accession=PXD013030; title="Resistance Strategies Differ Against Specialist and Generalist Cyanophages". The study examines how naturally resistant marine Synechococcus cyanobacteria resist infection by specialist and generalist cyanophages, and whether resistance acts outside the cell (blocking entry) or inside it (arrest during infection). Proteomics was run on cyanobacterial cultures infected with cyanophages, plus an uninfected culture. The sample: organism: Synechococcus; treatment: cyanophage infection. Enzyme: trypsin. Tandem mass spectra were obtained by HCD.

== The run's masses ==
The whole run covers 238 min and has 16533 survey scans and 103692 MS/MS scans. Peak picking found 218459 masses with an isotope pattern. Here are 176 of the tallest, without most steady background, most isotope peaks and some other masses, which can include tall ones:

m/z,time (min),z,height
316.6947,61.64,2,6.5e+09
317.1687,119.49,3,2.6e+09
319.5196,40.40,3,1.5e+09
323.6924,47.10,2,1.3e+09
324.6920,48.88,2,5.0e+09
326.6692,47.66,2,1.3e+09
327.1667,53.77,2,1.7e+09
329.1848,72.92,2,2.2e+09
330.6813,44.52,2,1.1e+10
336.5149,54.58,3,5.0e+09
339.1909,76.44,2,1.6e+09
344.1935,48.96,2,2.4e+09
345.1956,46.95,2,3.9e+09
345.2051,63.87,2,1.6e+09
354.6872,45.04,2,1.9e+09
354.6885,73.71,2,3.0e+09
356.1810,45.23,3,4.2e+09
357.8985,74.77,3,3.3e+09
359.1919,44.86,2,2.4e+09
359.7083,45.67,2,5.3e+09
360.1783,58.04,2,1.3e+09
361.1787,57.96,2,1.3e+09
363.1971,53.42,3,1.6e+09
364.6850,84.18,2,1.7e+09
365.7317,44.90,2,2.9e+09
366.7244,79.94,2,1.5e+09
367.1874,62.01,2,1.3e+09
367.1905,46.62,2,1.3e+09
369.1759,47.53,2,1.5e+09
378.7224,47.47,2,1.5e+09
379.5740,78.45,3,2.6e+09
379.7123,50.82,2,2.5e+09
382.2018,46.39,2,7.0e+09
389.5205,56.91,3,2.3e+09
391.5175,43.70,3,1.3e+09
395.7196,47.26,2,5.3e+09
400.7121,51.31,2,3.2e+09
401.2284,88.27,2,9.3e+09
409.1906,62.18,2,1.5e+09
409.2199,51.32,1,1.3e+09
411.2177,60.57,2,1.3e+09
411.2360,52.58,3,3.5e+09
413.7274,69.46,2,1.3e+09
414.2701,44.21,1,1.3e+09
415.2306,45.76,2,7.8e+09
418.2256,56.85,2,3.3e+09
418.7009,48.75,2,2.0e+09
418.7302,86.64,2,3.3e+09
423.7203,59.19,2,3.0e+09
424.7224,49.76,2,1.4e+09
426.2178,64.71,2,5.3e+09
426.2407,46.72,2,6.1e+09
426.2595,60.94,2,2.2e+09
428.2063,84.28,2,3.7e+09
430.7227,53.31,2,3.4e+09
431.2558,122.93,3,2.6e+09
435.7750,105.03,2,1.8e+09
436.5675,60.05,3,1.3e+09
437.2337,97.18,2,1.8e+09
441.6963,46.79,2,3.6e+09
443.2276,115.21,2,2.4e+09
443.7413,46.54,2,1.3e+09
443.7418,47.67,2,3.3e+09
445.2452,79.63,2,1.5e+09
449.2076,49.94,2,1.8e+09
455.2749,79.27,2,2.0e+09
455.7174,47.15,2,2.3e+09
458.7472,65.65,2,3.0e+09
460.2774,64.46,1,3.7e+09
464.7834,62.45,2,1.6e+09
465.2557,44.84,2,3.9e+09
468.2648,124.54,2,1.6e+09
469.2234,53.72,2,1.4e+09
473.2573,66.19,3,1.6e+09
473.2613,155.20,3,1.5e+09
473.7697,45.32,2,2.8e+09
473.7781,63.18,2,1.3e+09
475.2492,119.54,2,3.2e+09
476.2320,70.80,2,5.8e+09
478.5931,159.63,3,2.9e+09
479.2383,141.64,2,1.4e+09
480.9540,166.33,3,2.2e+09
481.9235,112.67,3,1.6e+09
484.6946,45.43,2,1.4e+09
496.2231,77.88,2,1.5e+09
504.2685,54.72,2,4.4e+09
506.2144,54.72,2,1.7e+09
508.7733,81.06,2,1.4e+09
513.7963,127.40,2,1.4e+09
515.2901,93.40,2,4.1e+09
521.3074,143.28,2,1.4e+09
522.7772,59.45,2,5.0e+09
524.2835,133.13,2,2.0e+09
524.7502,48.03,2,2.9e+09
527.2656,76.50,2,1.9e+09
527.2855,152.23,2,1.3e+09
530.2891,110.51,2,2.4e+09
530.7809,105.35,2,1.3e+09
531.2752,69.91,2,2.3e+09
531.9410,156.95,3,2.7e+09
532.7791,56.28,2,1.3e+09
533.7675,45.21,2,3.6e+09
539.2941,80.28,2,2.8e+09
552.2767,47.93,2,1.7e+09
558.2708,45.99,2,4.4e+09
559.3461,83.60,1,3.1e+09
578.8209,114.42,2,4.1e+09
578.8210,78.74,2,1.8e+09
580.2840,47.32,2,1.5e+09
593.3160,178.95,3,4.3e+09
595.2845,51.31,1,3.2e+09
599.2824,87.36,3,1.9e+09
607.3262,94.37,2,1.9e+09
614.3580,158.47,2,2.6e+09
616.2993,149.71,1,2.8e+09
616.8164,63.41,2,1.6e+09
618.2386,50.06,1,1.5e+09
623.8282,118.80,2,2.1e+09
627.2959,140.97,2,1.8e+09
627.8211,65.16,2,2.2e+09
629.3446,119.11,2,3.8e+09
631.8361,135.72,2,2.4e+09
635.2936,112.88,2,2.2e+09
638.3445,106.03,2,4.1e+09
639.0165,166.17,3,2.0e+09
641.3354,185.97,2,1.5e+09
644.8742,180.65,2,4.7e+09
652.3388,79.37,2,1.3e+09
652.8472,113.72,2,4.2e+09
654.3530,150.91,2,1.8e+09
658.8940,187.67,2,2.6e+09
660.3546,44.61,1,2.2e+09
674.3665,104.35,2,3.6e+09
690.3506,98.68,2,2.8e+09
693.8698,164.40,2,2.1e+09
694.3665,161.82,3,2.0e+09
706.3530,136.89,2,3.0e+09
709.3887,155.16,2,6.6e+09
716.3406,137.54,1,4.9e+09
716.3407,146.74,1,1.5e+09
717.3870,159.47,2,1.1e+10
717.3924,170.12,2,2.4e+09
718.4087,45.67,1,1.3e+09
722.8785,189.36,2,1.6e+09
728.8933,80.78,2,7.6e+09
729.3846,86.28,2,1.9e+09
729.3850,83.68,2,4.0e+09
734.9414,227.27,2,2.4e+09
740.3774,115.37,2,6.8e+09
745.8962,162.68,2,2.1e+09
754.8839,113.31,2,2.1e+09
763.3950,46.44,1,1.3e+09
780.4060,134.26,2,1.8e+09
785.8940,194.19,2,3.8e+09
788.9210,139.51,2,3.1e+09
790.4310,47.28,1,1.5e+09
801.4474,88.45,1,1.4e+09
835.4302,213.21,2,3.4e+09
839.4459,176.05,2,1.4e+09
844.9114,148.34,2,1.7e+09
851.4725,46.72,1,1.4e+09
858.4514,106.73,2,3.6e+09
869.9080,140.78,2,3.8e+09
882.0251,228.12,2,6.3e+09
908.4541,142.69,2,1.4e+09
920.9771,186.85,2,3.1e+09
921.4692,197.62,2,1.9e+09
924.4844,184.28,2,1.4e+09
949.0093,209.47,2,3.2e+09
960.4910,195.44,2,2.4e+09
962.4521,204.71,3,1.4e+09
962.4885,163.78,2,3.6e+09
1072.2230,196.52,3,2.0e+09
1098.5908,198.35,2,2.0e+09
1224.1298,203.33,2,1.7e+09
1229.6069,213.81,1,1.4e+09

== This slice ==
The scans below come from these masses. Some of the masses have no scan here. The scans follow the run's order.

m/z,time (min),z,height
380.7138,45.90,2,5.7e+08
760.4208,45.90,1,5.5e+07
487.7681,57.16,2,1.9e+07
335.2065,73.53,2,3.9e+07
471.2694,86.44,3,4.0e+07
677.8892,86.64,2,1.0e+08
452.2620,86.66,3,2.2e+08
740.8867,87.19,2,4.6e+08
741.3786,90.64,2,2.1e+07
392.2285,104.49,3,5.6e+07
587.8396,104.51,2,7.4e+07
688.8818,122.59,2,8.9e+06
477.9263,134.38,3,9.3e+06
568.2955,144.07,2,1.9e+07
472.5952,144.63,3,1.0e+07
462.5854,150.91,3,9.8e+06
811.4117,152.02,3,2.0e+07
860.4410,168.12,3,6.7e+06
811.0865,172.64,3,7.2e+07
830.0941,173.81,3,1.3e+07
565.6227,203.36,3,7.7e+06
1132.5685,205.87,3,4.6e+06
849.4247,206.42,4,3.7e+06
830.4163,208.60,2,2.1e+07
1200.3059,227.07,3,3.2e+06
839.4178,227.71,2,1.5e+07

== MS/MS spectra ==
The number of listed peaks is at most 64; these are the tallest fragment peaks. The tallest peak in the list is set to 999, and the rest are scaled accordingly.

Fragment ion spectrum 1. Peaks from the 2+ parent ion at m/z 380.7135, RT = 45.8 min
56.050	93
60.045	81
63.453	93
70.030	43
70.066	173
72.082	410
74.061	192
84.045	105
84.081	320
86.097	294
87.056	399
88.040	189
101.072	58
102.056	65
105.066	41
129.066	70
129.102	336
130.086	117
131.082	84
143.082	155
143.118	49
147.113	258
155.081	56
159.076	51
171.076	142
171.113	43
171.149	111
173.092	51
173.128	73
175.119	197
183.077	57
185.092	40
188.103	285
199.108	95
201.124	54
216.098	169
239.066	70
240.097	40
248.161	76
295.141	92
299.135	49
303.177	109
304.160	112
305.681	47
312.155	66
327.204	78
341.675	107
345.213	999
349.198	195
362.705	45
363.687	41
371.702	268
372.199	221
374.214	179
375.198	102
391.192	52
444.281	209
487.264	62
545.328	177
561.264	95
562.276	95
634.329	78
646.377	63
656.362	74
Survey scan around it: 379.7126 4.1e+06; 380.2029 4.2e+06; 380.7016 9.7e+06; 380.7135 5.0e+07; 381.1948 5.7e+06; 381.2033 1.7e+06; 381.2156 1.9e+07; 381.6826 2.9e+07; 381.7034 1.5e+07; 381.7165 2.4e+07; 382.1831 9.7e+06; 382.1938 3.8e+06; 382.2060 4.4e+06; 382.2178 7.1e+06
Peptide: NTTVPTK
Confidence in the match: 0.99
Could also be: none in contention
Interpreted peaks:
y(1) 147.113
y(2) 248.161
y(3) 345.213
y(4) 444.281
y(5) 545.328
y(6) 646.377
b(2) 216.098
y(1)-H2O 129.102
y(1)-NH3 130.086
y(3)-H2O 327.204
b(3)-H2O 299.135
a(1) 87.056
a(2) 188.103
parent-NH3++ 372.199
internal PT-CO 171.113
internal TV-CO 173.128
internal PT 199.108
internal TV 201.124
immonium P 70.066
immonium V 72.082
immonium T 74.061
immonium K-NH3 84.081

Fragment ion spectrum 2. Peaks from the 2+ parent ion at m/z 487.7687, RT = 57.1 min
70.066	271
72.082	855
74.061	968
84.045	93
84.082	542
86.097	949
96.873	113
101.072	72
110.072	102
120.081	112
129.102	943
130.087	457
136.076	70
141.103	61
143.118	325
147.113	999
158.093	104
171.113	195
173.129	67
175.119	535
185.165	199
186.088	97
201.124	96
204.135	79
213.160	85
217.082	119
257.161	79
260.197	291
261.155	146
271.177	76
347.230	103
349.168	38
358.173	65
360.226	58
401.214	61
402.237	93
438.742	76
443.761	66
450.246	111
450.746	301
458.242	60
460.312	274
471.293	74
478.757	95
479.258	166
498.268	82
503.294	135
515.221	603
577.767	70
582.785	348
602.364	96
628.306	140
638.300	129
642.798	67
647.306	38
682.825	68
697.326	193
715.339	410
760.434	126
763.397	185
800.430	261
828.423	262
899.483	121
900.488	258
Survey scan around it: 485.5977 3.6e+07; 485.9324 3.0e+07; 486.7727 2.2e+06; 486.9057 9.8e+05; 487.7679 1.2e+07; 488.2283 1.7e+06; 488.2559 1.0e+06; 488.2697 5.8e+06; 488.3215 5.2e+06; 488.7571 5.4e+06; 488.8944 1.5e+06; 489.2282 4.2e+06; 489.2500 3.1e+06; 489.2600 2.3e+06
Peptide: RNEDISLK
Confidence in the match: 0.95
Could also be: none in contention
Interpreted peaks:
y(1) 147.113
y(2) 260.197
y(3) 347.230
y(4) 460.312
b(4) 515.221
b(5) 628.306
b(6) 715.339
b(6)++ 358.173
b(7) 828.423
y(1)-H2O 129.102
y(1)-NH3 130.087
b(6)-H2O 697.326
b(6)-H2O++ 349.168
a(7) 800.430
parent-NH3++ 479.258
immonium E-H2O 84.045
immonium K-NH3 84.082
immonium L/I 86.097

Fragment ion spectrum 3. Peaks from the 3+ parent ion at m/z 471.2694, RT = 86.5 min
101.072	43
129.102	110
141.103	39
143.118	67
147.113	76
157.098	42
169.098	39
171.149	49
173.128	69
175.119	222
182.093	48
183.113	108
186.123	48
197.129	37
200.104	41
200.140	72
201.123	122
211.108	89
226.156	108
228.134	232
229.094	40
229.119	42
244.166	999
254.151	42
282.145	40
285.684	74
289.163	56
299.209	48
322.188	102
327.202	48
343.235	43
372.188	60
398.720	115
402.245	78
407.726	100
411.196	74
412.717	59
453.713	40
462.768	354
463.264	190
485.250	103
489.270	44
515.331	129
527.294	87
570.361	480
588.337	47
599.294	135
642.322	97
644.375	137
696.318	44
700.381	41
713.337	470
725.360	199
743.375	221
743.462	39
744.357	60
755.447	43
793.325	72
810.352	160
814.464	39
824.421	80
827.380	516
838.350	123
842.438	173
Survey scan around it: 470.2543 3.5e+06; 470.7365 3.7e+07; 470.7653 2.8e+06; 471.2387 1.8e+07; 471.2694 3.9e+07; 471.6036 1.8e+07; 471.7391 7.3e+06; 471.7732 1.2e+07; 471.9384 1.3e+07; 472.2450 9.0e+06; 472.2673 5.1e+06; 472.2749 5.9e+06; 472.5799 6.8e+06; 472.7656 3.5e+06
Peptide: [+57.0215]-GGQKVDTVVGAVPK
Confidence in the match: 0.40
Could also be: GGQK[+57.0215]VDTVVGAVPK - 0.30
Same sequence; the site is what is uncertain.
Interpreted peaks (top candidate):
y(1) 147.113
y(2) 244.166
y(3) 343.235
y(6) 570.361
y(6)++ 285.684
b(5) 527.294
b(6) 642.322
b(7) 743.375
b(7)++ 372.188
b(8) 842.438
y(1)-H2O 129.102
y(2)-H2O 226.156
b(4)-NH3 411.196
b(7)-H2O 725.360
b(8)-H2O 824.421
b(8)-H2O++ 412.717
internal VGA 228.134
internal VVGA 327.202
immonium Q 101.072

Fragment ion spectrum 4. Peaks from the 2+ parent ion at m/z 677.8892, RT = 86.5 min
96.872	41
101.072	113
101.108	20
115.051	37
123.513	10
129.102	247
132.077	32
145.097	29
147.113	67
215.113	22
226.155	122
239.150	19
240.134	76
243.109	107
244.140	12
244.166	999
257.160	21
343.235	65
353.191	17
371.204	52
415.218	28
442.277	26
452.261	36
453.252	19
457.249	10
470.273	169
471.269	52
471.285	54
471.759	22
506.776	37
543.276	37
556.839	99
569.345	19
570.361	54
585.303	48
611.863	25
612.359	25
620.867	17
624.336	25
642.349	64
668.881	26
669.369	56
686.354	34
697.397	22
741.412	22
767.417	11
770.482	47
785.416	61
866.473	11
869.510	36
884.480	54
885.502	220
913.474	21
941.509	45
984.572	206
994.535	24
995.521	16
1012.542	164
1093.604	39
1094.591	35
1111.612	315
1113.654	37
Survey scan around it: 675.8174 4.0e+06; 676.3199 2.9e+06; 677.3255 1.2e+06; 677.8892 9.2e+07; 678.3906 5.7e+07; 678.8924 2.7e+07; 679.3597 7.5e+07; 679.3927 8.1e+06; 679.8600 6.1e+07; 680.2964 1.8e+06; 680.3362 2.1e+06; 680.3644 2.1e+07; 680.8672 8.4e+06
Peptide: GGQKVDTVVGAVPK
Confidence in the match: 0.99
Could also be: none in contention
Interpreted peaks:
y(1) 147.113
y(2) 244.166
y(3) 343.235
y(6) 570.361
y(8) 770.482
y(9) 885.502
y(10) 984.572
y(11)++ 556.839
y(12)++ 620.867
b(2) 115.051
b(3) 243.109
b(4) 371.204
b(5) 470.273
b(6) 585.303
b(7) 686.354
b(8) 785.416
b(9) 884.480
b(10) 941.509
b(11) 1012.542
b(11)++ 506.776
b(12) 1111.612
y(1)-H2O 129.102
y(2)-H2O 226.155
y(12)-H2O++ 611.863
y(12)-NH3++ 612.359
b(4)-H2O 353.191
b(5)-H2O 452.261
b(9)-H2O 866.473
b(11)-H2O 994.535
b(11)-NH3 995.521
b(12)-H2O 1093.604
b(12)-NH3 1094.591
a(3) 215.113
a(5) 442.277
parent-H2O++ 668.881
parent-NH3++ 669.369
internal QK 257.160
internal VDTV 415.218
immonium Q 101.072
immonium K 101.108

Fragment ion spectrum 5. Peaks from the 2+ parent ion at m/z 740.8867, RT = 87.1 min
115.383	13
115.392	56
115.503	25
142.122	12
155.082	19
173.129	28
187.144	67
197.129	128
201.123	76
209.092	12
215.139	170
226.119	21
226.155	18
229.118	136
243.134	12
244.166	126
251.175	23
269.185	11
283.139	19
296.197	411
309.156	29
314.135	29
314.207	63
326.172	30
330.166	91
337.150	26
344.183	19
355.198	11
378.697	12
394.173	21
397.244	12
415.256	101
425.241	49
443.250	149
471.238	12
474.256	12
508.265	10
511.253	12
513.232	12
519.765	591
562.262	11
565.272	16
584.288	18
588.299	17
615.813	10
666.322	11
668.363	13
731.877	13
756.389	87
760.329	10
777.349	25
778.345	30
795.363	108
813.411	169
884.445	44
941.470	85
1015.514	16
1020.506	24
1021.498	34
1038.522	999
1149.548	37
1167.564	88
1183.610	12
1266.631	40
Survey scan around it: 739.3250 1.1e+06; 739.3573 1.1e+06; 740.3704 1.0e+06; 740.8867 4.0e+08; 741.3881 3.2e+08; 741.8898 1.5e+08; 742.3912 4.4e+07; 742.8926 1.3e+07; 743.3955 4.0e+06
Peptide: LTVEPGAGPANTEPK
Confidence in the match: 0.99
Could also be: none in contention
Interpreted peaks:
y(2) 244.166
y(4) 474.256
y(5) 588.299
y(7) 756.389
y(7)++ 378.697
y(8) 813.411
y(9) 884.445
y(10) 941.470
y(10)++ 471.238
y(11) 1038.522
y(11)++ 519.765
y(12) 1167.564
y(12)++ 584.288
y(13) 1266.631
b(2) 215.139
b(3) 314.207
b(4) 443.250
b(7) 668.363
y(2)-H2O 226.155
y(3)-H2O 355.198
y(11)-H2O 1020.506
y(11)-NH3 1021.498
y(11)-NH3++ 511.253
y(12)-H2O 1149.548
b(2)-H2O 197.129
b(3)-H2O 296.197
b(4)-H2O 425.241
a(2) 187.144
a(4) 415.256
parent-H2O++ 731.877
internal PG 155.082
internal TV-CO 173.129
internal TV 201.123
internal PGA 226.119
internal VE 229.118
internal PAN 283.139
internal VEP 326.172
internal TVE 330.166
internal PANTE 513.232

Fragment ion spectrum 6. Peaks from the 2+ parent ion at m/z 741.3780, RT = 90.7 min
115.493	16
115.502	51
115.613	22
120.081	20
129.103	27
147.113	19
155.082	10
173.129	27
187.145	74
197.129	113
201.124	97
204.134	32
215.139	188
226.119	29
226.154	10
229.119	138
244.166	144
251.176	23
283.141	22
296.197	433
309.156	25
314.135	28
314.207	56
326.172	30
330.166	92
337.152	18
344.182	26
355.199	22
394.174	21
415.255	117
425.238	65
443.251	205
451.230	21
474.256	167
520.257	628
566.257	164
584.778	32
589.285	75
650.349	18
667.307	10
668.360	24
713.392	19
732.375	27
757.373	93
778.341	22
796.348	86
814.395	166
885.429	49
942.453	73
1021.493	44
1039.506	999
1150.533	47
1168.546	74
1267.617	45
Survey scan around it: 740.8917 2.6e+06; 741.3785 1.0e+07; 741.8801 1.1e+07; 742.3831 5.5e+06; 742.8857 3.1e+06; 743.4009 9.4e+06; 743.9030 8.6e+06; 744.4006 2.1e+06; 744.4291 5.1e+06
Relative to scan 5, this peptide measures about 0.98 Da heavier. Shared peaks include that scan's b(2), b(3), b(4), b(7), y(2) and y(4). Shifted by that mass: that scan's y(5) to 589.285, y(7) to 757.373, y(8) to 814.395, y(9) to 885.429, y(10) to 942.453.
Peptide: LTVEPGAGPAN[+0.9840]TEPK
Confidence in the match: 0.99
Could also be: none in contention
Interpreted peaks:
y(1) 147.113
y(2) 244.166
y(4) 474.256
y(5) 589.285
y(7) 757.373
y(8) 814.395
y(9) 885.429
y(10) 942.453
y(11) 1039.506
y(11)++ 520.257
y(12) 1168.546
y(12)++ 584.778
y(13) 1267.617
b(2) 215.139
b(3) 314.207
b(4) 443.251
b(7) 668.360
y(1)-H2O 129.103
y(2)-H2O 226.154
y(3)-H2O 355.199
y(11)-H2O 1021.493
y(12)-H2O 1150.533
b(2)-H2O 197.129
b(3)-H2O 296.197
b(4)-H2O 425.238
b(7)-H2O 650.349
a(2) 187.145
a(4) 415.255
parent-H2O++ 732.375
internal PG 155.082
internal TV-CO 173.129
internal TV 201.124
internal PGA 226.119
internal VE 229.119
internal PGAG 283.141
internal VEP 326.172
internal TVE 330.166
internal PGAGPA 451.230

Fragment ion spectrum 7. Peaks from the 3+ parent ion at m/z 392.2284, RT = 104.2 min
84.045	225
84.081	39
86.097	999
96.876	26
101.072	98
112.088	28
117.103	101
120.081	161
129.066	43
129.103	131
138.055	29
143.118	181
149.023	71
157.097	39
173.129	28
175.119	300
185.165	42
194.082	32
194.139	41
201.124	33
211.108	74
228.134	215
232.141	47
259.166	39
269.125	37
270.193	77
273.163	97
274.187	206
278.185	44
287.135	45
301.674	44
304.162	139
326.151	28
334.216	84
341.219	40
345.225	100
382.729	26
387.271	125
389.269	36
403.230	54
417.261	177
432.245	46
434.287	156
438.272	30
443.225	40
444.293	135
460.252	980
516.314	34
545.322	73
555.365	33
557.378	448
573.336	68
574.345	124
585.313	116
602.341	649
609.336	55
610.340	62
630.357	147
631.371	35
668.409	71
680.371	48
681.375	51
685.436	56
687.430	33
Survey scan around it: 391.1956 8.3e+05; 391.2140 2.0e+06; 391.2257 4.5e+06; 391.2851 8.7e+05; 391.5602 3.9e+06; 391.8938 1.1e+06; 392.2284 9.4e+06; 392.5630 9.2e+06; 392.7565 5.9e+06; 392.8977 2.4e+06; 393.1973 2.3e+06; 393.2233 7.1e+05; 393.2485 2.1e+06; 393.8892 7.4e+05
Peptide: RIFQGIGVER
Confidence in the match: 0.99
Could also be: none in contention
Interpreted peaks:
y(1) 175.119
y(2) 304.162
y(3) 403.230
y(4) 460.252
y(5) 573.336
y(6) 630.357
b(2) 270.193
b(3) 417.261
b(4) 545.322
b(4)++ 273.163
b(5) 602.341
b(5)++ 301.674
y(2)-NH3 287.135
y(4)-NH3 443.225
b(5)-NH3 585.313
a(3) 389.269
a(5) 574.345
internal GV-CO 129.103
internal GV 157.097
internal GIG 228.134
immonium E-H2O 84.045
immonium L/I 86.097
immonium Q 101.072
immonium R-NH3 112.088
immonium F 120.081

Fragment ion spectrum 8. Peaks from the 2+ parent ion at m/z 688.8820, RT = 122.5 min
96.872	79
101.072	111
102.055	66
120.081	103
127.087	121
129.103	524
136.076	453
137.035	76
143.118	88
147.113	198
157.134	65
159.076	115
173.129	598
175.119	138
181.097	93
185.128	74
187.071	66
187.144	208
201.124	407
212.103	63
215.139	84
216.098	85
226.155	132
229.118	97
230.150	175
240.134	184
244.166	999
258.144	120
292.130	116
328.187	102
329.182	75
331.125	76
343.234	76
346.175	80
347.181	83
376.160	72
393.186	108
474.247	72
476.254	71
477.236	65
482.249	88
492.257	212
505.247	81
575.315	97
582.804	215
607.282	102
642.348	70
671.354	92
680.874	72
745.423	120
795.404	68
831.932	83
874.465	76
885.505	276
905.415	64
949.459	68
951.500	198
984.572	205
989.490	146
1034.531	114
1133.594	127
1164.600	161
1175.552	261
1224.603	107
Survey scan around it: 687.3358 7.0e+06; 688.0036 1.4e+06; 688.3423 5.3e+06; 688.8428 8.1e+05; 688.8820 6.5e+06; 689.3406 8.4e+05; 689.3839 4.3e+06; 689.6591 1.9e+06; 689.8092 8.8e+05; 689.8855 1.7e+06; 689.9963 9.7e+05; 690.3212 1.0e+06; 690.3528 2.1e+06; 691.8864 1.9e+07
Peptide: no confident match

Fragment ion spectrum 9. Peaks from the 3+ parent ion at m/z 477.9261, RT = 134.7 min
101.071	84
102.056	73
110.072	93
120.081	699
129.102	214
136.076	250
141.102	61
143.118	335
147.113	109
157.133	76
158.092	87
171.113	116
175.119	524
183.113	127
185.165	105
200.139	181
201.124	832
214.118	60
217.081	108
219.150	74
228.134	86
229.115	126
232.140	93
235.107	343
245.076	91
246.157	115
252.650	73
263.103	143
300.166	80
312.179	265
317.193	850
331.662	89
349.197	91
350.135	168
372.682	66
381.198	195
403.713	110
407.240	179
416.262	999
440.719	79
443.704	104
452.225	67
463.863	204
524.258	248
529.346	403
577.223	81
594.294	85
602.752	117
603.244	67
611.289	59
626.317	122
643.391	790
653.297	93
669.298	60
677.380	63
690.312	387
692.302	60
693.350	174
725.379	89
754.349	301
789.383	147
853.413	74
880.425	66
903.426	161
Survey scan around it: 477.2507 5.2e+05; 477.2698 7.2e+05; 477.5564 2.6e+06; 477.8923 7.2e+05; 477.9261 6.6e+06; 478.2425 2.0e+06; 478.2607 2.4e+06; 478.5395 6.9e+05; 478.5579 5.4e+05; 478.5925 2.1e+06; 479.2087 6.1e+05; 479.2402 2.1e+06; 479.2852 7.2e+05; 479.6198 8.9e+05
Peptide: M[+15.9949]N[+0.9840]KADLVNLVAAR
Confidence in the match: 0.95
Could also be: none in contention
Interpreted peaks:
y(1) 175.119
y(2) 246.157
y(3) 317.193
y(4) 416.262
y(5) 529.346
y(6) 643.391
b(5) 577.223
b(6) 690.312
b(7) 789.383
b(8) 903.426
y(1)-NH3 158.092
y(3)-NH3 300.166
b(6)-CH4SO 626.317
b(7)-CH4SO 725.379
b(8)-NH3++ 443.704

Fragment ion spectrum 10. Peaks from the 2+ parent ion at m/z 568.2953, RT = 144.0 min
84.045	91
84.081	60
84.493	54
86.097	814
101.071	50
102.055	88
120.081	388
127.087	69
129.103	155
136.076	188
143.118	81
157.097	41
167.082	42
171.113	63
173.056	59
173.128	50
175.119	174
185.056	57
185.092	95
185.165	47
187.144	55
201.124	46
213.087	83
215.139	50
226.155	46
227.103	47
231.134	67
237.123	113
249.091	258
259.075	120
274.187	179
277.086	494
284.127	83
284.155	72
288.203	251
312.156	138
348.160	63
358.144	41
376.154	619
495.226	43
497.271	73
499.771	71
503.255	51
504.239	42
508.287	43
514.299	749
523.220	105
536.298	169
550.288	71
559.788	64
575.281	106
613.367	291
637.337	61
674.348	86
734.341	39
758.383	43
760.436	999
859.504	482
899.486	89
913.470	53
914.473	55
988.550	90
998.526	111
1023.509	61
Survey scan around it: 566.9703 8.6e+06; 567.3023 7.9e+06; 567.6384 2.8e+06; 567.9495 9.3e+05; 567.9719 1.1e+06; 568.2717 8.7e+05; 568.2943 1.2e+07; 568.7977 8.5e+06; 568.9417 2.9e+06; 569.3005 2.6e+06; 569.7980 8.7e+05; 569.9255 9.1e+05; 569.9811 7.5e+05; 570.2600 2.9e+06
Peptide: M[+15.9949]EVFVPELR
Confidence in the match: 0.99
Could also be: none in contention
Interpreted peaks:
y(1) 175.119
y(2) 288.203
y(4) 514.299
y(5) 613.367
y(6) 760.436
y(7) 859.504
y(8) 988.550
b(2) 277.086
b(3) 376.154
b(4) 523.220
y(4)-NH3 497.271
b(2)-CH4SO 213.087
b(2)-H2O 259.075
b(3)-CH4SO 312.156
b(3)-H2O 358.144
a(2) 249.091
a(3) 348.160
a(4) 495.226
parent-CH4SO++ 536.298
internal PE 227.103
immonium E-H2O 84.045
immonium L/I 86.097
immonium E 102.055
immonium F 120.081

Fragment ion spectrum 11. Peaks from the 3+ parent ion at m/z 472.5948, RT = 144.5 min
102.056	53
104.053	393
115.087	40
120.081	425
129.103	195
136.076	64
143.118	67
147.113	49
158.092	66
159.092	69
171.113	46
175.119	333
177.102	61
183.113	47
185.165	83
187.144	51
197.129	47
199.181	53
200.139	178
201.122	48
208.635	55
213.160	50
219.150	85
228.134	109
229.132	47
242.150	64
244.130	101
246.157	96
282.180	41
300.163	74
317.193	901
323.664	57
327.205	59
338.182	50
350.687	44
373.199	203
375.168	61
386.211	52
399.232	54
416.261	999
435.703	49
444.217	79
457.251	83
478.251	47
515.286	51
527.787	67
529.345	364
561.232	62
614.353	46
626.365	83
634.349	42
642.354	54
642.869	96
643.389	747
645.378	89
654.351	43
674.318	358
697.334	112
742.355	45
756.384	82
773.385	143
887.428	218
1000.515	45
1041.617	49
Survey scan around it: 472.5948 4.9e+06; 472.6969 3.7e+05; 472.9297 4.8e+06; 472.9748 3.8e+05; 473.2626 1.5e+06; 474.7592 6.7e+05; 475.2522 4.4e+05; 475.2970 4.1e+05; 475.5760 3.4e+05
Against scan 9, this peptide measures about 15.99 Da lighter. The peaks in common include scan 9's y(1), y(2), y(3), y(4), y(5) and y(6). Moved by the same mass: that scan's b(5) to 561.232, b(6) to 674.318, b(7) to 773.385, b(8) to 887.428.
Peptide: MN[+0.9840]KADLVNLVAAR
Confidence in the match: 0.98
Could also be: none in contention
Interpreted peaks:
y(1) 175.119
y(2) 246.157
y(3) 317.193
y(4) 416.261
y(4)++ 208.635
y(5) 529.345
y(6) 643.389
y(10) 1041.617
y(12)++ 642.869
b(3) 375.168
b(5) 561.232
b(6) 674.318
b(7) 773.385
b(8) 887.428
b(8)++ 444.217
b(9) 1000.515
y(1)-NH3 158.092
y(2)-NH3 229.132
y(3)-NH3 300.163
y(4)-NH3 399.232
y(6)-NH3 626.365
y(12)-NH3++ 634.349
b(8)-NH3++ 435.703
internal VA-CO 143.118
internal VA 171.113
internal LV-CO 185.165
internal KA 200.139
internal LV 213.160
internal NL 228.134
internal VAA 242.150
internal N[+0.9840]K 244.130
internal LVN 327.205
immonium M 104.053

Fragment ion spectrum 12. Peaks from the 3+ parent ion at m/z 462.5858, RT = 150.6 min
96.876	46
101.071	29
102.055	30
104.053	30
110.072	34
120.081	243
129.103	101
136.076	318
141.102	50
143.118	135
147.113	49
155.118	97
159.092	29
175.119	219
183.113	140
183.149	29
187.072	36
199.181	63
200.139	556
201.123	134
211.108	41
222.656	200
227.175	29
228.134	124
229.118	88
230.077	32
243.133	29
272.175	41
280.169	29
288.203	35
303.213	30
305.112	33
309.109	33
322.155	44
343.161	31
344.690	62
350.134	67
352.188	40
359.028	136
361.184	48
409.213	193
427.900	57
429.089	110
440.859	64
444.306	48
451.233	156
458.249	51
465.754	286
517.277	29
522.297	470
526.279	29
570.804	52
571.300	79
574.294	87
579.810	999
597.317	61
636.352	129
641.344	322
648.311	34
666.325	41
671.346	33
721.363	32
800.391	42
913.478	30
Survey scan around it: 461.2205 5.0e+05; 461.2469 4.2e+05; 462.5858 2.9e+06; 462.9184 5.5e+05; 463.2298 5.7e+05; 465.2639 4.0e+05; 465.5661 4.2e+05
Peptide: NLDLLEEDLRR
Confidence in the match: 0.99
Could also be: none in contention
Interpreted peaks:
y(1) 175.119
y(3) 444.306
y(3)++ 222.656
y(4)++ 280.169
y(5)++ 344.690
y(6)++ 409.213
y(7)++ 465.754
y(8)++ 522.297
y(9)++ 579.810
y(10)++ 636.352
b(2) 228.134
b(3) 343.161
y(5)-NH3 671.346
y(6)-NH3 800.391
y(7)-NH3 913.478
y(9)-H2O++ 570.804
y(9)-NH3++ 571.300
b(2)-NH3 211.108
b(10)-H2O++ 597.317
a(2) 200.139
internal LL-CO 199.181
internal LD-CO 201.123
internal LL 227.175
internal LD 229.118
internal LE 243.133
immonium E 102.055

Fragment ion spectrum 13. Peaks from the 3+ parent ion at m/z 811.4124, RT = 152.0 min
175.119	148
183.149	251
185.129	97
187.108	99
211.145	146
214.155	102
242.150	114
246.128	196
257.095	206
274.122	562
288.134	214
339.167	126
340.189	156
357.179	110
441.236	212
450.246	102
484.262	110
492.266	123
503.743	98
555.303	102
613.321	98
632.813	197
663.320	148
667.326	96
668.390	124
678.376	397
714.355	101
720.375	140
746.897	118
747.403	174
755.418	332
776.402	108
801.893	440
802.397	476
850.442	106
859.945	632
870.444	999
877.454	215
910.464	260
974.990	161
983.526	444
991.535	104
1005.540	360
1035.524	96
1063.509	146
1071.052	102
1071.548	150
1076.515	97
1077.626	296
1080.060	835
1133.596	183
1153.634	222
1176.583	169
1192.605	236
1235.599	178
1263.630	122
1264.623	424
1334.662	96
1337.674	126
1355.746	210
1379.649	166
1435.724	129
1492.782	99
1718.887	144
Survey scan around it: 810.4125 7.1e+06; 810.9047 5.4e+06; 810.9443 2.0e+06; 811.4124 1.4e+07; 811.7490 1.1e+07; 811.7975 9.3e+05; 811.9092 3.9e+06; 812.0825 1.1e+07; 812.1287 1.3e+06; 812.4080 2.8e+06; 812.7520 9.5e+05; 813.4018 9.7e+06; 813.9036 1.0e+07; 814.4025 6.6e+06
Peptide: LC[+57.0215]PIETPEGPNAGLIN[+0.9840]SLATHAR
Confidence in the match: 0.99
Could also be: none in contention
Interpreted peaks:
y(1) 175.119
y(5) 555.303
y(6) 668.390
y(7) 755.418
y(8) 870.444
y(9) 983.526
y(9)++ 492.266
y(11) 1153.634
y(15) 1492.782
y(15)++ 746.897
y(17) 1718.887
y(17)++ 859.945
y(18)++ 910.464
y(19)++ 974.990
y(21)++ 1080.060
y(21)+++ 720.375
b(2) 274.122
b(4) 484.262
b(6) 714.355
y(21)-H2O++ 1071.052
y(21)-NH3++ 1071.548
b(10)-H2O 1076.515
a(2) 246.128
internal PI-CO 183.149
internal LA 185.129
internal PI 211.145
internal AGL 242.150
internal PIE 340.189
internal PIET 441.236
internal PIETPE 667.326
y(15)++ M+1 747.403

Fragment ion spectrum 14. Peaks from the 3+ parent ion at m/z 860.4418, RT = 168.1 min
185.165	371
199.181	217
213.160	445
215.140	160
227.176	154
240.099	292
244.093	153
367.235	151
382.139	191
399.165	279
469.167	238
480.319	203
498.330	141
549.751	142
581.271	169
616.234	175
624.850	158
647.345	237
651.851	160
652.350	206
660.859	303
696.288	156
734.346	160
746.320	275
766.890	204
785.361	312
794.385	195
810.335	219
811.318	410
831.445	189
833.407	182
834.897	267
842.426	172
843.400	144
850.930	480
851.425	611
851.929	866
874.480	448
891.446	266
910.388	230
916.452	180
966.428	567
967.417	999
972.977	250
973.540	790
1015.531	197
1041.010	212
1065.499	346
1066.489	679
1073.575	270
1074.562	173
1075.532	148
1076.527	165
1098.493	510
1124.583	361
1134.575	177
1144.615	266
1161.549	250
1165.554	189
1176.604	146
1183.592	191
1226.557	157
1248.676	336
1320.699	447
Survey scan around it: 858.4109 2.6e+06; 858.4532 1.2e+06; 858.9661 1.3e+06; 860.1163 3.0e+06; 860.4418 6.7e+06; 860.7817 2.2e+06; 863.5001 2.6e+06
Peptide: no confident match

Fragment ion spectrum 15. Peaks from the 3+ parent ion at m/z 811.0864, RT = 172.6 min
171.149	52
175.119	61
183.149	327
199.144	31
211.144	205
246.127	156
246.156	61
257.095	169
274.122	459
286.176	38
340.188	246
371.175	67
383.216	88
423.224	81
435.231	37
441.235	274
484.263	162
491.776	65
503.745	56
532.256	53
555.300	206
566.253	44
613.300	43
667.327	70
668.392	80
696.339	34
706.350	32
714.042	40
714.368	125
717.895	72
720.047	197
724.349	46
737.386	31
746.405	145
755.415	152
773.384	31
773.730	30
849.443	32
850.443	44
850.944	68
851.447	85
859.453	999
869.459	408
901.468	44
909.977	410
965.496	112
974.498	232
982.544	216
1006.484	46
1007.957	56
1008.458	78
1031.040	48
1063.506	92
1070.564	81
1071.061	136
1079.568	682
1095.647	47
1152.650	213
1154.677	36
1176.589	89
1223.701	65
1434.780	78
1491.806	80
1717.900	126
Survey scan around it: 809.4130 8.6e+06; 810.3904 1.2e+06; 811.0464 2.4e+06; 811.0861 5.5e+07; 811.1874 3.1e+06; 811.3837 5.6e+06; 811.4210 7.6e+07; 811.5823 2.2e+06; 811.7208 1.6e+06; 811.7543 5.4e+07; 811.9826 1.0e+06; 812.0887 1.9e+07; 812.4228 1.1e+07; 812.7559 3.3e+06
Against scan 13, this peptide measures about 0.98 Da lighter. The peaks in common include that scan's b(2), b(4), y(1), y(5) and y(7). Shifted by that mass, divided by the ion's charge: scan 13's y(8) to 869.459, y(9) to 982.544, y(9)++ to 491.776, y(11) to 1152.650, y(15) to 1491.806.
Peptide: LC[+57.0215]PIETPEGPNAGLINSLATHAR
Confidence in the match: 0.99
Could also be: none in contention
Interpreted peaks:
y(1) 175.119
y(2) 246.156
y(3) 383.216
y(5) 555.300
y(7) 755.415
y(8) 869.459
y(8)++ 435.231
y(9) 982.544
y(9)++ 491.776
y(11) 1152.650
y(14) 1434.780
y(14)++ 717.895
y(15) 1491.806
y(15)++ 746.405
y(17) 1717.900
y(17)++ 859.453
y(18)++ 909.977
y(19)++ 974.498
y(20)++ 1031.040
y(21)++ 1079.568
y(21)+++ 720.047
b(2) 274.122
b(3) 371.175
b(4) 484.263
b(5) 613.300
y(8)-H2O 851.447
y(17)-H2O++ 850.443
y(17)-NH3++ 850.944
y(18)-NH3++ 901.468
y(19)-H2O++ 965.496
y(21)-H2O++ 1070.564
y(21)-NH3++ 1071.061
b(6)-H2O 696.339
a(2) 246.127
internal PI-CO 183.149
internal PI 211.144
internal LAT 286.176
internal PIE 340.188
internal PIET 441.235
internal PEGPNA 566.253
internal PIETPE 667.327

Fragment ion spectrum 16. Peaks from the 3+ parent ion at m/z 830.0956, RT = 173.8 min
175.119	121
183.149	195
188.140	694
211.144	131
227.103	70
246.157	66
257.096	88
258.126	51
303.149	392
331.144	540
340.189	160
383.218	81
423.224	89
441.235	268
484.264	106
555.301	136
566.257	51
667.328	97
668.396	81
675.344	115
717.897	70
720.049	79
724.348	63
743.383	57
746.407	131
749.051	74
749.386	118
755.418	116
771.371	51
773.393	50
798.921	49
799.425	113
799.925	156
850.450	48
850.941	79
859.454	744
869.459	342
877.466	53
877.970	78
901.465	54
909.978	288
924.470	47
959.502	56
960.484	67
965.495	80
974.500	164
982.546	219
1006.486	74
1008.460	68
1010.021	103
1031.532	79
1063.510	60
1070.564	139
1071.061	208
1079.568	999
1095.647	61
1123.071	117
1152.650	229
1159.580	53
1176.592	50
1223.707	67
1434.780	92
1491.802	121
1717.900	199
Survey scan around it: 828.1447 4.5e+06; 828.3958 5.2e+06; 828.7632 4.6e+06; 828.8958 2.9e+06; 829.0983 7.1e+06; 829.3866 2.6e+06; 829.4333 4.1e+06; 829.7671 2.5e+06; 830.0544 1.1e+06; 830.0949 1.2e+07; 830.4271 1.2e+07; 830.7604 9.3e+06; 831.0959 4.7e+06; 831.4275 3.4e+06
Against scan 15, the neutral mass is about 57.03 Da heavier. The peaks in common include that scan's y(15), y(15)++, y(17), y(17)++, y(18)++, y(19)++, y(21)++ and y(21)+++. Shifted by that mass: scan 15's b(2) to 331.144.
Peptide: [+57.0215]-LC[+57.0215]PIETPEGPNAGLINSLATHAR
Confidence in the match: 0.80
Could also be: none in contention
Interpreted peaks:
y(1) 175.119
y(2) 246.157
y(3) 383.218
y(4) 484.264
y(5) 555.301
y(7) 755.418
y(8) 869.459
y(9) 982.546
y(11) 1152.650
y(14) 1434.780
y(14)++ 717.897
y(15) 1491.802
y(15)++ 746.407
y(17) 1717.900
y(17)++ 859.454
y(18)++ 909.978
y(19)++ 974.500
y(21)++ 1079.568
y(21)+++ 720.049
y(22)++ 1159.580
y(22)+++ 773.393
b(2) 331.144
b(6) 771.371
y(17)-H2O++ 850.450
y(17)-NH3++ 850.941
y(18)-NH3++ 901.465
y(19)-H2O++ 965.495
y(21)-H2O++ 1070.564
y(21)-NH3++ 1071.061
a(2) 303.149
internal PI-CO 183.149
internal PI 211.144
internal PE 227.103
internal PIE 340.189
internal PIET 441.235
internal PEGPNA 566.257
internal PIETPE 667.328

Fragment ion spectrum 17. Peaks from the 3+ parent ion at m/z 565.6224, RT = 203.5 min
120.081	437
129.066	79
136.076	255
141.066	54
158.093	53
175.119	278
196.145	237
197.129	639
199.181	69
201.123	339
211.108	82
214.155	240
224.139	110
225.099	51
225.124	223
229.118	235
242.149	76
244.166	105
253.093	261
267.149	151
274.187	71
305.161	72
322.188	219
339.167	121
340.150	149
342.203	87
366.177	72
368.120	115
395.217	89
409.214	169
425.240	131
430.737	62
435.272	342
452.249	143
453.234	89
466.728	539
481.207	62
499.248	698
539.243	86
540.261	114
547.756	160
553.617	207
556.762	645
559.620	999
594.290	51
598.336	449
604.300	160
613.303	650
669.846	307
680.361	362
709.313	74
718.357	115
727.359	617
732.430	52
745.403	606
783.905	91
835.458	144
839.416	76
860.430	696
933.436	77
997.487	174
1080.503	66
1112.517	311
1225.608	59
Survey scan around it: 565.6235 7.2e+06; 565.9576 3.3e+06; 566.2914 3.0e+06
Peptide: QLDLIDHDFYLFR
Confidence in the match: 0.99
Could also be: none in contention
Interpreted peaks:
y(1) 175.119
y(2) 322.188
y(3) 435.272
y(4) 598.336
y(5) 745.403
y(6) 860.430
y(7) 997.487
y(7)++ 499.248
y(8) 1112.517
y(8)++ 556.762
y(9) 1225.608
y(9)++ 613.303
y(10)++ 669.846
y(11)++ 727.359
y(12)++ 783.905
b(2) 242.149
y(1)-NH3 158.093
y(2)-NH3 305.161
y(8)-H2O++ 547.756
y(9)-H2O++ 604.300
y(11)-H2O++ 718.357
b(2)-H2O 224.139
b(2)-NH3 225.124
b(3)-H2O 339.167
b(3)-NH3 340.150
b(4)-H2O 452.249
b(4)-NH3 453.234
b(6)-H2O 680.361
b(7)-H2O++ 409.214
b(8)-NH3 933.436
b(8)-H2O++ 466.728
b(9)-NH3 1080.503
b(9)-H2O++ 540.261
a(2) 214.155
parent-H2O+++ 559.620
internal LD-CO 201.123
internal DH-CO 225.099
internal LD 229.118
internal DH 253.093
internal LDL 342.203
internal IDH 366.177
internal DHD 368.120
internal IDHD 481.207
immonium F 120.081
immonium Y 136.076

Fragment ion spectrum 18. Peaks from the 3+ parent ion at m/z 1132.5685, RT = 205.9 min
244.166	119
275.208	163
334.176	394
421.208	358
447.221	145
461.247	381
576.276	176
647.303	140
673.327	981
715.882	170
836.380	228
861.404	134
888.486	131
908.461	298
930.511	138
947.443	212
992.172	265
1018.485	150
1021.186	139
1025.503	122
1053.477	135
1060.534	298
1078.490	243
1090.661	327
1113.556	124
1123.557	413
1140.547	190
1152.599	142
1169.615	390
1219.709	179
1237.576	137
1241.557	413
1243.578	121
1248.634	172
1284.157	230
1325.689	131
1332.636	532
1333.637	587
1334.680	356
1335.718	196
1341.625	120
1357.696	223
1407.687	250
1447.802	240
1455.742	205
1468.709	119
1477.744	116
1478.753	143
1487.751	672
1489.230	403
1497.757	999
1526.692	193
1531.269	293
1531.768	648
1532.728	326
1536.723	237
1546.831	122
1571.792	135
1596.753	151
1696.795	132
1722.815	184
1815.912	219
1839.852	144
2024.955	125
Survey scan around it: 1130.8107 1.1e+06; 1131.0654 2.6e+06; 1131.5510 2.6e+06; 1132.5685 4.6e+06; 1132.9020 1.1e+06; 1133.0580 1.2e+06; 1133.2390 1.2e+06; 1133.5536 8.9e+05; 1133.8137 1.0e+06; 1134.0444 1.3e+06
Peptide: GYISPYFATDTERM[+15.9949]EAVLDEPYILLTDKK selected as M+1
Confidence in the match: 0.90
Could also be: none in contention
Interpreted peaks:
y(2) 275.208
y(9) 1090.661
y(10) 1219.709
y(12) 1447.802
y(21)++ 1248.634
y(22)++ 1284.157
y(23)++ 1357.696
y(25)++ 1487.751
y(26)++ 1531.269
y(26)+++ 1021.186
b(3) 334.176
b(4) 421.208
y(12)-NH3++ 715.882
y(23)-CH4SO++ 1325.689
y(25)-CH4SO++ 1455.742
y(25)-H2O++ 1478.753
y(26)++ M+1 1531.768

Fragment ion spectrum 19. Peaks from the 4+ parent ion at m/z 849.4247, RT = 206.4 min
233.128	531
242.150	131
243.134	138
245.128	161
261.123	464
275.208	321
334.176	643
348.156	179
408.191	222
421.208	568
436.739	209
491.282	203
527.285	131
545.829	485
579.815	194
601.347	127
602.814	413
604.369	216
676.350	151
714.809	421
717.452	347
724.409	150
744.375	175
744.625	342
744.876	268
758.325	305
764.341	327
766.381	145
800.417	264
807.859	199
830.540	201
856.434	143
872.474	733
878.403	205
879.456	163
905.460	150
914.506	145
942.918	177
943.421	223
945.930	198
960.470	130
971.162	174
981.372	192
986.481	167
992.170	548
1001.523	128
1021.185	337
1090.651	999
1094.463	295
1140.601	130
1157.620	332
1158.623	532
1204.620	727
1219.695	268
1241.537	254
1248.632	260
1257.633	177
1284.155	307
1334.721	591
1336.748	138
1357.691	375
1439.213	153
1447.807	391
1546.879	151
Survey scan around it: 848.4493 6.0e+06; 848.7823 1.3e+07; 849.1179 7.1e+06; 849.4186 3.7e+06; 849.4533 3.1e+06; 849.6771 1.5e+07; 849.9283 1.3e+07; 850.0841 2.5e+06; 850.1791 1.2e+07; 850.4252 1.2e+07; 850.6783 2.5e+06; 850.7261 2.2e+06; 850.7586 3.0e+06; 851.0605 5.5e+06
Peptide: GYISPYFATDTERM[+15.9949]EAVLDEPYILLTDKK
Confidence in the match: 0.99
Could also be: none in contention
Interpreted peaks:
y(2) 275.208
y(4) 491.282
y(5) 604.369
y(6) 717.452
y(7) 830.540
y(9) 1090.651
y(9)++ 545.829
y(10) 1219.695
y(11) 1334.721
y(12) 1447.807
y(12)++ 724.409
y(13) 1546.879
y(19)++ 1140.601
y(21)++ 1248.632
y(22)++ 1284.155
y(22)+++ 856.434
y(23)++ 1357.691
y(23)+++ 905.460
y(24)++ 1439.213
y(25)+++ 992.170
y(26)+++ 1021.185
b(3) 334.176
b(4) 421.208
y(10)-H2O++ 601.347
internal PY-CO 233.128
internal PY 261.123
internal SPY 348.156
internal PYF 408.191
Probably mixed in: GLAVLGFPC[+57.0215]NDFGAQEPGSLEEIK [z=3] - b(3) 242.150, y(8) 872.474, y(9) 1001.523, y(12) 1257.633

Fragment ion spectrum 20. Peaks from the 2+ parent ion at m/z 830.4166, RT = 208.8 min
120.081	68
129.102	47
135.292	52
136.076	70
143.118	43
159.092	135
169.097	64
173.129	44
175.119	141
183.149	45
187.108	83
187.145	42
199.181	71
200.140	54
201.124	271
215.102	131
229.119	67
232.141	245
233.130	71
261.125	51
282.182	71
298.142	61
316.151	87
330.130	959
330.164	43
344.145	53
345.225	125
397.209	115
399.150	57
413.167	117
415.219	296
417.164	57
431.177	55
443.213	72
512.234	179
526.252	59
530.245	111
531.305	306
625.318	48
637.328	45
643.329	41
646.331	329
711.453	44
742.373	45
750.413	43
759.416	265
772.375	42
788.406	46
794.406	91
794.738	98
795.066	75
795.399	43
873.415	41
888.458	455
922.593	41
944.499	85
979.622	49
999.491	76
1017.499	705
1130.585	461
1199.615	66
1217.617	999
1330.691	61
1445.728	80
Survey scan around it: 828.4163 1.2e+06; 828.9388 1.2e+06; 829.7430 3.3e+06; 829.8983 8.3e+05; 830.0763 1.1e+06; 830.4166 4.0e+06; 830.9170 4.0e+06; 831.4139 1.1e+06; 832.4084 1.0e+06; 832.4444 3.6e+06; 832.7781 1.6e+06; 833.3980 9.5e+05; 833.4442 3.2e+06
Peptide: VDDISLEEIDWLGR
Confidence in the match: 0.99
Could also be: none in contention
Interpreted peaks:
y(1) 175.119
y(2) 232.141
y(3) 345.225
y(4) 531.305
y(5) 646.331
y(6) 759.416
y(7) 888.458
y(8) 1017.499
y(9) 1130.585
y(10) 1217.617
y(11) 1330.691
y(12) 1445.728
b(2) 215.102
b(3) 330.130
b(4) 443.213
b(5) 530.245
b(6) 643.329
b(7) 772.375
y(8)-H2O 999.491
y(10)-H2O 1199.615
b(5)-H2O 512.234
b(6)-H2O 625.318
a(2) 187.108
a(4) 415.219
internal IS-CO 173.129
internal IS 201.124
internal DI 229.119
internal DIS-H2O 298.142
internal DIS 316.151
internal SLE 330.164
internal DDI 344.145
internal DDIS 431.177
immonium W 159.092

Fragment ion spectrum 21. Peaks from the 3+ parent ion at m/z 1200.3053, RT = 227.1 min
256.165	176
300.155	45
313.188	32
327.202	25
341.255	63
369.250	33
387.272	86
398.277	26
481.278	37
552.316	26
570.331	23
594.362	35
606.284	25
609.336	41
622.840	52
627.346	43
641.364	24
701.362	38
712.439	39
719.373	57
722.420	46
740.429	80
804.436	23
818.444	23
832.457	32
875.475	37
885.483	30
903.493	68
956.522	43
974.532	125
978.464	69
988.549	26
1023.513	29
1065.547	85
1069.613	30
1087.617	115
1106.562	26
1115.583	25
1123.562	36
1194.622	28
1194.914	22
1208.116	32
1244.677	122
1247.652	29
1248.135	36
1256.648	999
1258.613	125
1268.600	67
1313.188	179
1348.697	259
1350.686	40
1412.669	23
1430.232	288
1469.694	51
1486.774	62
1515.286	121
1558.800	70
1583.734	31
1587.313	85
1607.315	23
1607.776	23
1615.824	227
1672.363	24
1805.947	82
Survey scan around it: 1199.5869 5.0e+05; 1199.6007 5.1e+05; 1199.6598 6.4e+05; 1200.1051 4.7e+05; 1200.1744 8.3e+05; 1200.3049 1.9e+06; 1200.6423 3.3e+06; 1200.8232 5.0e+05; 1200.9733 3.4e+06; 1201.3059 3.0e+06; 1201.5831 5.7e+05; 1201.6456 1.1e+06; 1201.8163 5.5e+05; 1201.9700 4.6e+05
Peptide: VGVIGGSGLYAIPGLDQAEELSLDTPFGRPSDVLR
Confidence in the match: 0.90
Could also be: none in contention
Interpreted peaks:
y(3) 387.272
y(11) 1244.677
y(11)++ 622.840
y(19)++ 1065.547
y(22)++ 1208.116
y(23)++ 1256.648
y(24)++ 1313.188
y(25)++ 1348.697
y(26)++ 1430.232
y(27)++ 1486.774
y(28)++ 1515.286
y(29)++ 1558.800
y(30)++ 1587.313
y(31)++ 1615.824
y(32)++ 1672.363
b(3) 256.165
b(4) 369.250
b(7) 570.331
b(8) 627.346
b(9) 740.429
b(10) 903.493
b(11) 974.532
b(12) 1087.617
y(23)-NH3++ 1248.135
y(31)-NH3++ 1607.315
b(7)-H2O 552.316
b(8)-H2O 609.336
b(9)-H2O 722.420
b(10)-H2O 885.483
b(11)-H2O 956.522
b(12)-H2O 1069.613
a(4) 341.255
a(9) 712.439
parent-NH3+++ 1194.622
internal GVIG 327.202

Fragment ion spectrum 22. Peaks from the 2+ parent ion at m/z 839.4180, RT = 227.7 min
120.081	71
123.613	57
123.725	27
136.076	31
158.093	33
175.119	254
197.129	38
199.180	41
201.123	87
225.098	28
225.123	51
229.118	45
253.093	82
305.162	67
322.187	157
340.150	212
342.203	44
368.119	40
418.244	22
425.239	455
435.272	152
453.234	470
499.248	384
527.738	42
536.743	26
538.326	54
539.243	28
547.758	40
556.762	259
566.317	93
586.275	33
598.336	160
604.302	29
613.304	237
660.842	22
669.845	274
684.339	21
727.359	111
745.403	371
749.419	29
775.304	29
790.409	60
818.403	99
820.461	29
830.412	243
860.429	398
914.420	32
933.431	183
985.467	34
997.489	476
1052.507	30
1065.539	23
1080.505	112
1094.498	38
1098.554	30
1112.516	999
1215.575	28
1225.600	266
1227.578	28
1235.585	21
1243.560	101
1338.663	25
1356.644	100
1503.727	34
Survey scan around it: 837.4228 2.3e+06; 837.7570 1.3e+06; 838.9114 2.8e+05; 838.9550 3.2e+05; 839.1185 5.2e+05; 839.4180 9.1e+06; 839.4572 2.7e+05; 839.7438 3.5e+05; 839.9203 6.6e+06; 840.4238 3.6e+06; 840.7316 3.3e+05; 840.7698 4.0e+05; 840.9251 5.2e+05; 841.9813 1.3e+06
Relative to scan 17, the neutral mass is about 17.02 Da lighter. Recurring here: scan 17's y(7), y(7)++, y(8), y(8)++, y(9), y(9)++, y(10)++ and y(11)++. Shifted by that mass: scan 17's b(2) to 225.123.
Peptide: [-17.0265]-QLDLIDHDFYLFR
Confidence in the match: 0.99
Could also be: none in contention
Interpreted peaks:
y(1) 175.119
y(2) 322.187
y(3) 435.272
y(4) 598.336
y(5) 745.403
y(6) 860.429
y(7) 997.489
y(7)++ 499.248
y(8) 1112.516
y(8)++ 556.762
y(9) 1225.600
y(9)++ 613.304
y(10)++ 669.845
y(11)++ 727.359
b(2) 225.123
b(3) 340.150
b(4) 453.234
b(5) 566.317
b(7) 818.403
b(8) 933.431
b(9) 1080.505
b(10) 1243.560
b(11) 1356.644
b(12) 1503.727
y(1)-NH3 158.093
y(2)-NH3 305.162
y(3)-NH3 418.244
y(8)-H2O 1094.498
y(8)-H2O++ 547.758
y(9)-H2O++ 604.302
y(10)-H2O++ 660.842
a(2) 197.129
a(4) 425.239
a(5) 538.326
a(7) 790.409
a(9) 1052.507
a(10) 1215.575
parent-H2O++ 830.412
internal LD-CO 201.123
internal DH-CO 225.098
internal LD 229.118
internal DH 253.093
internal LDL 342.203
internal DHD 368.119
immonium F 120.081
immonium Y 136.076

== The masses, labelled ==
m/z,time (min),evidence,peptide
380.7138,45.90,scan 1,NTTVPTK
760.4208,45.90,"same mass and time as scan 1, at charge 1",NTTVPTK
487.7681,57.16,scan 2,RNEDISLK
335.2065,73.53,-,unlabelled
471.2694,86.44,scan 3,[+57.0215]-GGQKVDTVVGAVPK (only a guess)
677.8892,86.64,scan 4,GGQKVDTVVGAVPK
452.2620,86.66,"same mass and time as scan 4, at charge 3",GGQKVDTVVGAVPK
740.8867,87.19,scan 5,LTVEPGAGPANTEPK
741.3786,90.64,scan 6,LTVEPGAGPAN[+0.9840]TEPK
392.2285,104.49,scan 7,RIFQGIGVER
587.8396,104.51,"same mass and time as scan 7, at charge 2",RIFQGIGVER
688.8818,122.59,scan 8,unlabelled
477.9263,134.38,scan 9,M[+15.9949]N[+0.9840]KADLVNLVAAR
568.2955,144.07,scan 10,M[+15.9949]EVFVPELR
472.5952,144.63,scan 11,MN[+0.9840]KADLVNLVAAR
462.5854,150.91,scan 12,NLDLLEEDLRR
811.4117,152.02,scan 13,LC[+57.0215]PIETPEGPNAGLIN[+0.9840]SLATHAR
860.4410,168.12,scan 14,unlabelled
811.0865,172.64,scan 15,LC[+57.0215]PIETPEGPNAGLINSLATHAR
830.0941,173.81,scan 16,[+57.0215]-LC[+57.0215]PIETPEGPNAGLINSLATHAR (uncertain)
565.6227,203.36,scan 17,QLDLIDHDFYLFR
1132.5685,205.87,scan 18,GYISPYFATDTERM[+15.9949]EAVLDEPYILLTDKK selected as M+1
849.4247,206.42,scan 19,GYISPYFATDTERM[+15.9949]EAVLDEPYILLTDKK
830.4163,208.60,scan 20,VDDISLEEIDWLGR
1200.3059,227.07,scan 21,VGVIGGSGLYAIPGLDQAEELSLDTPFGRPSDVLR
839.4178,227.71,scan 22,[-17.0265]-QLDLIDHDFYLFR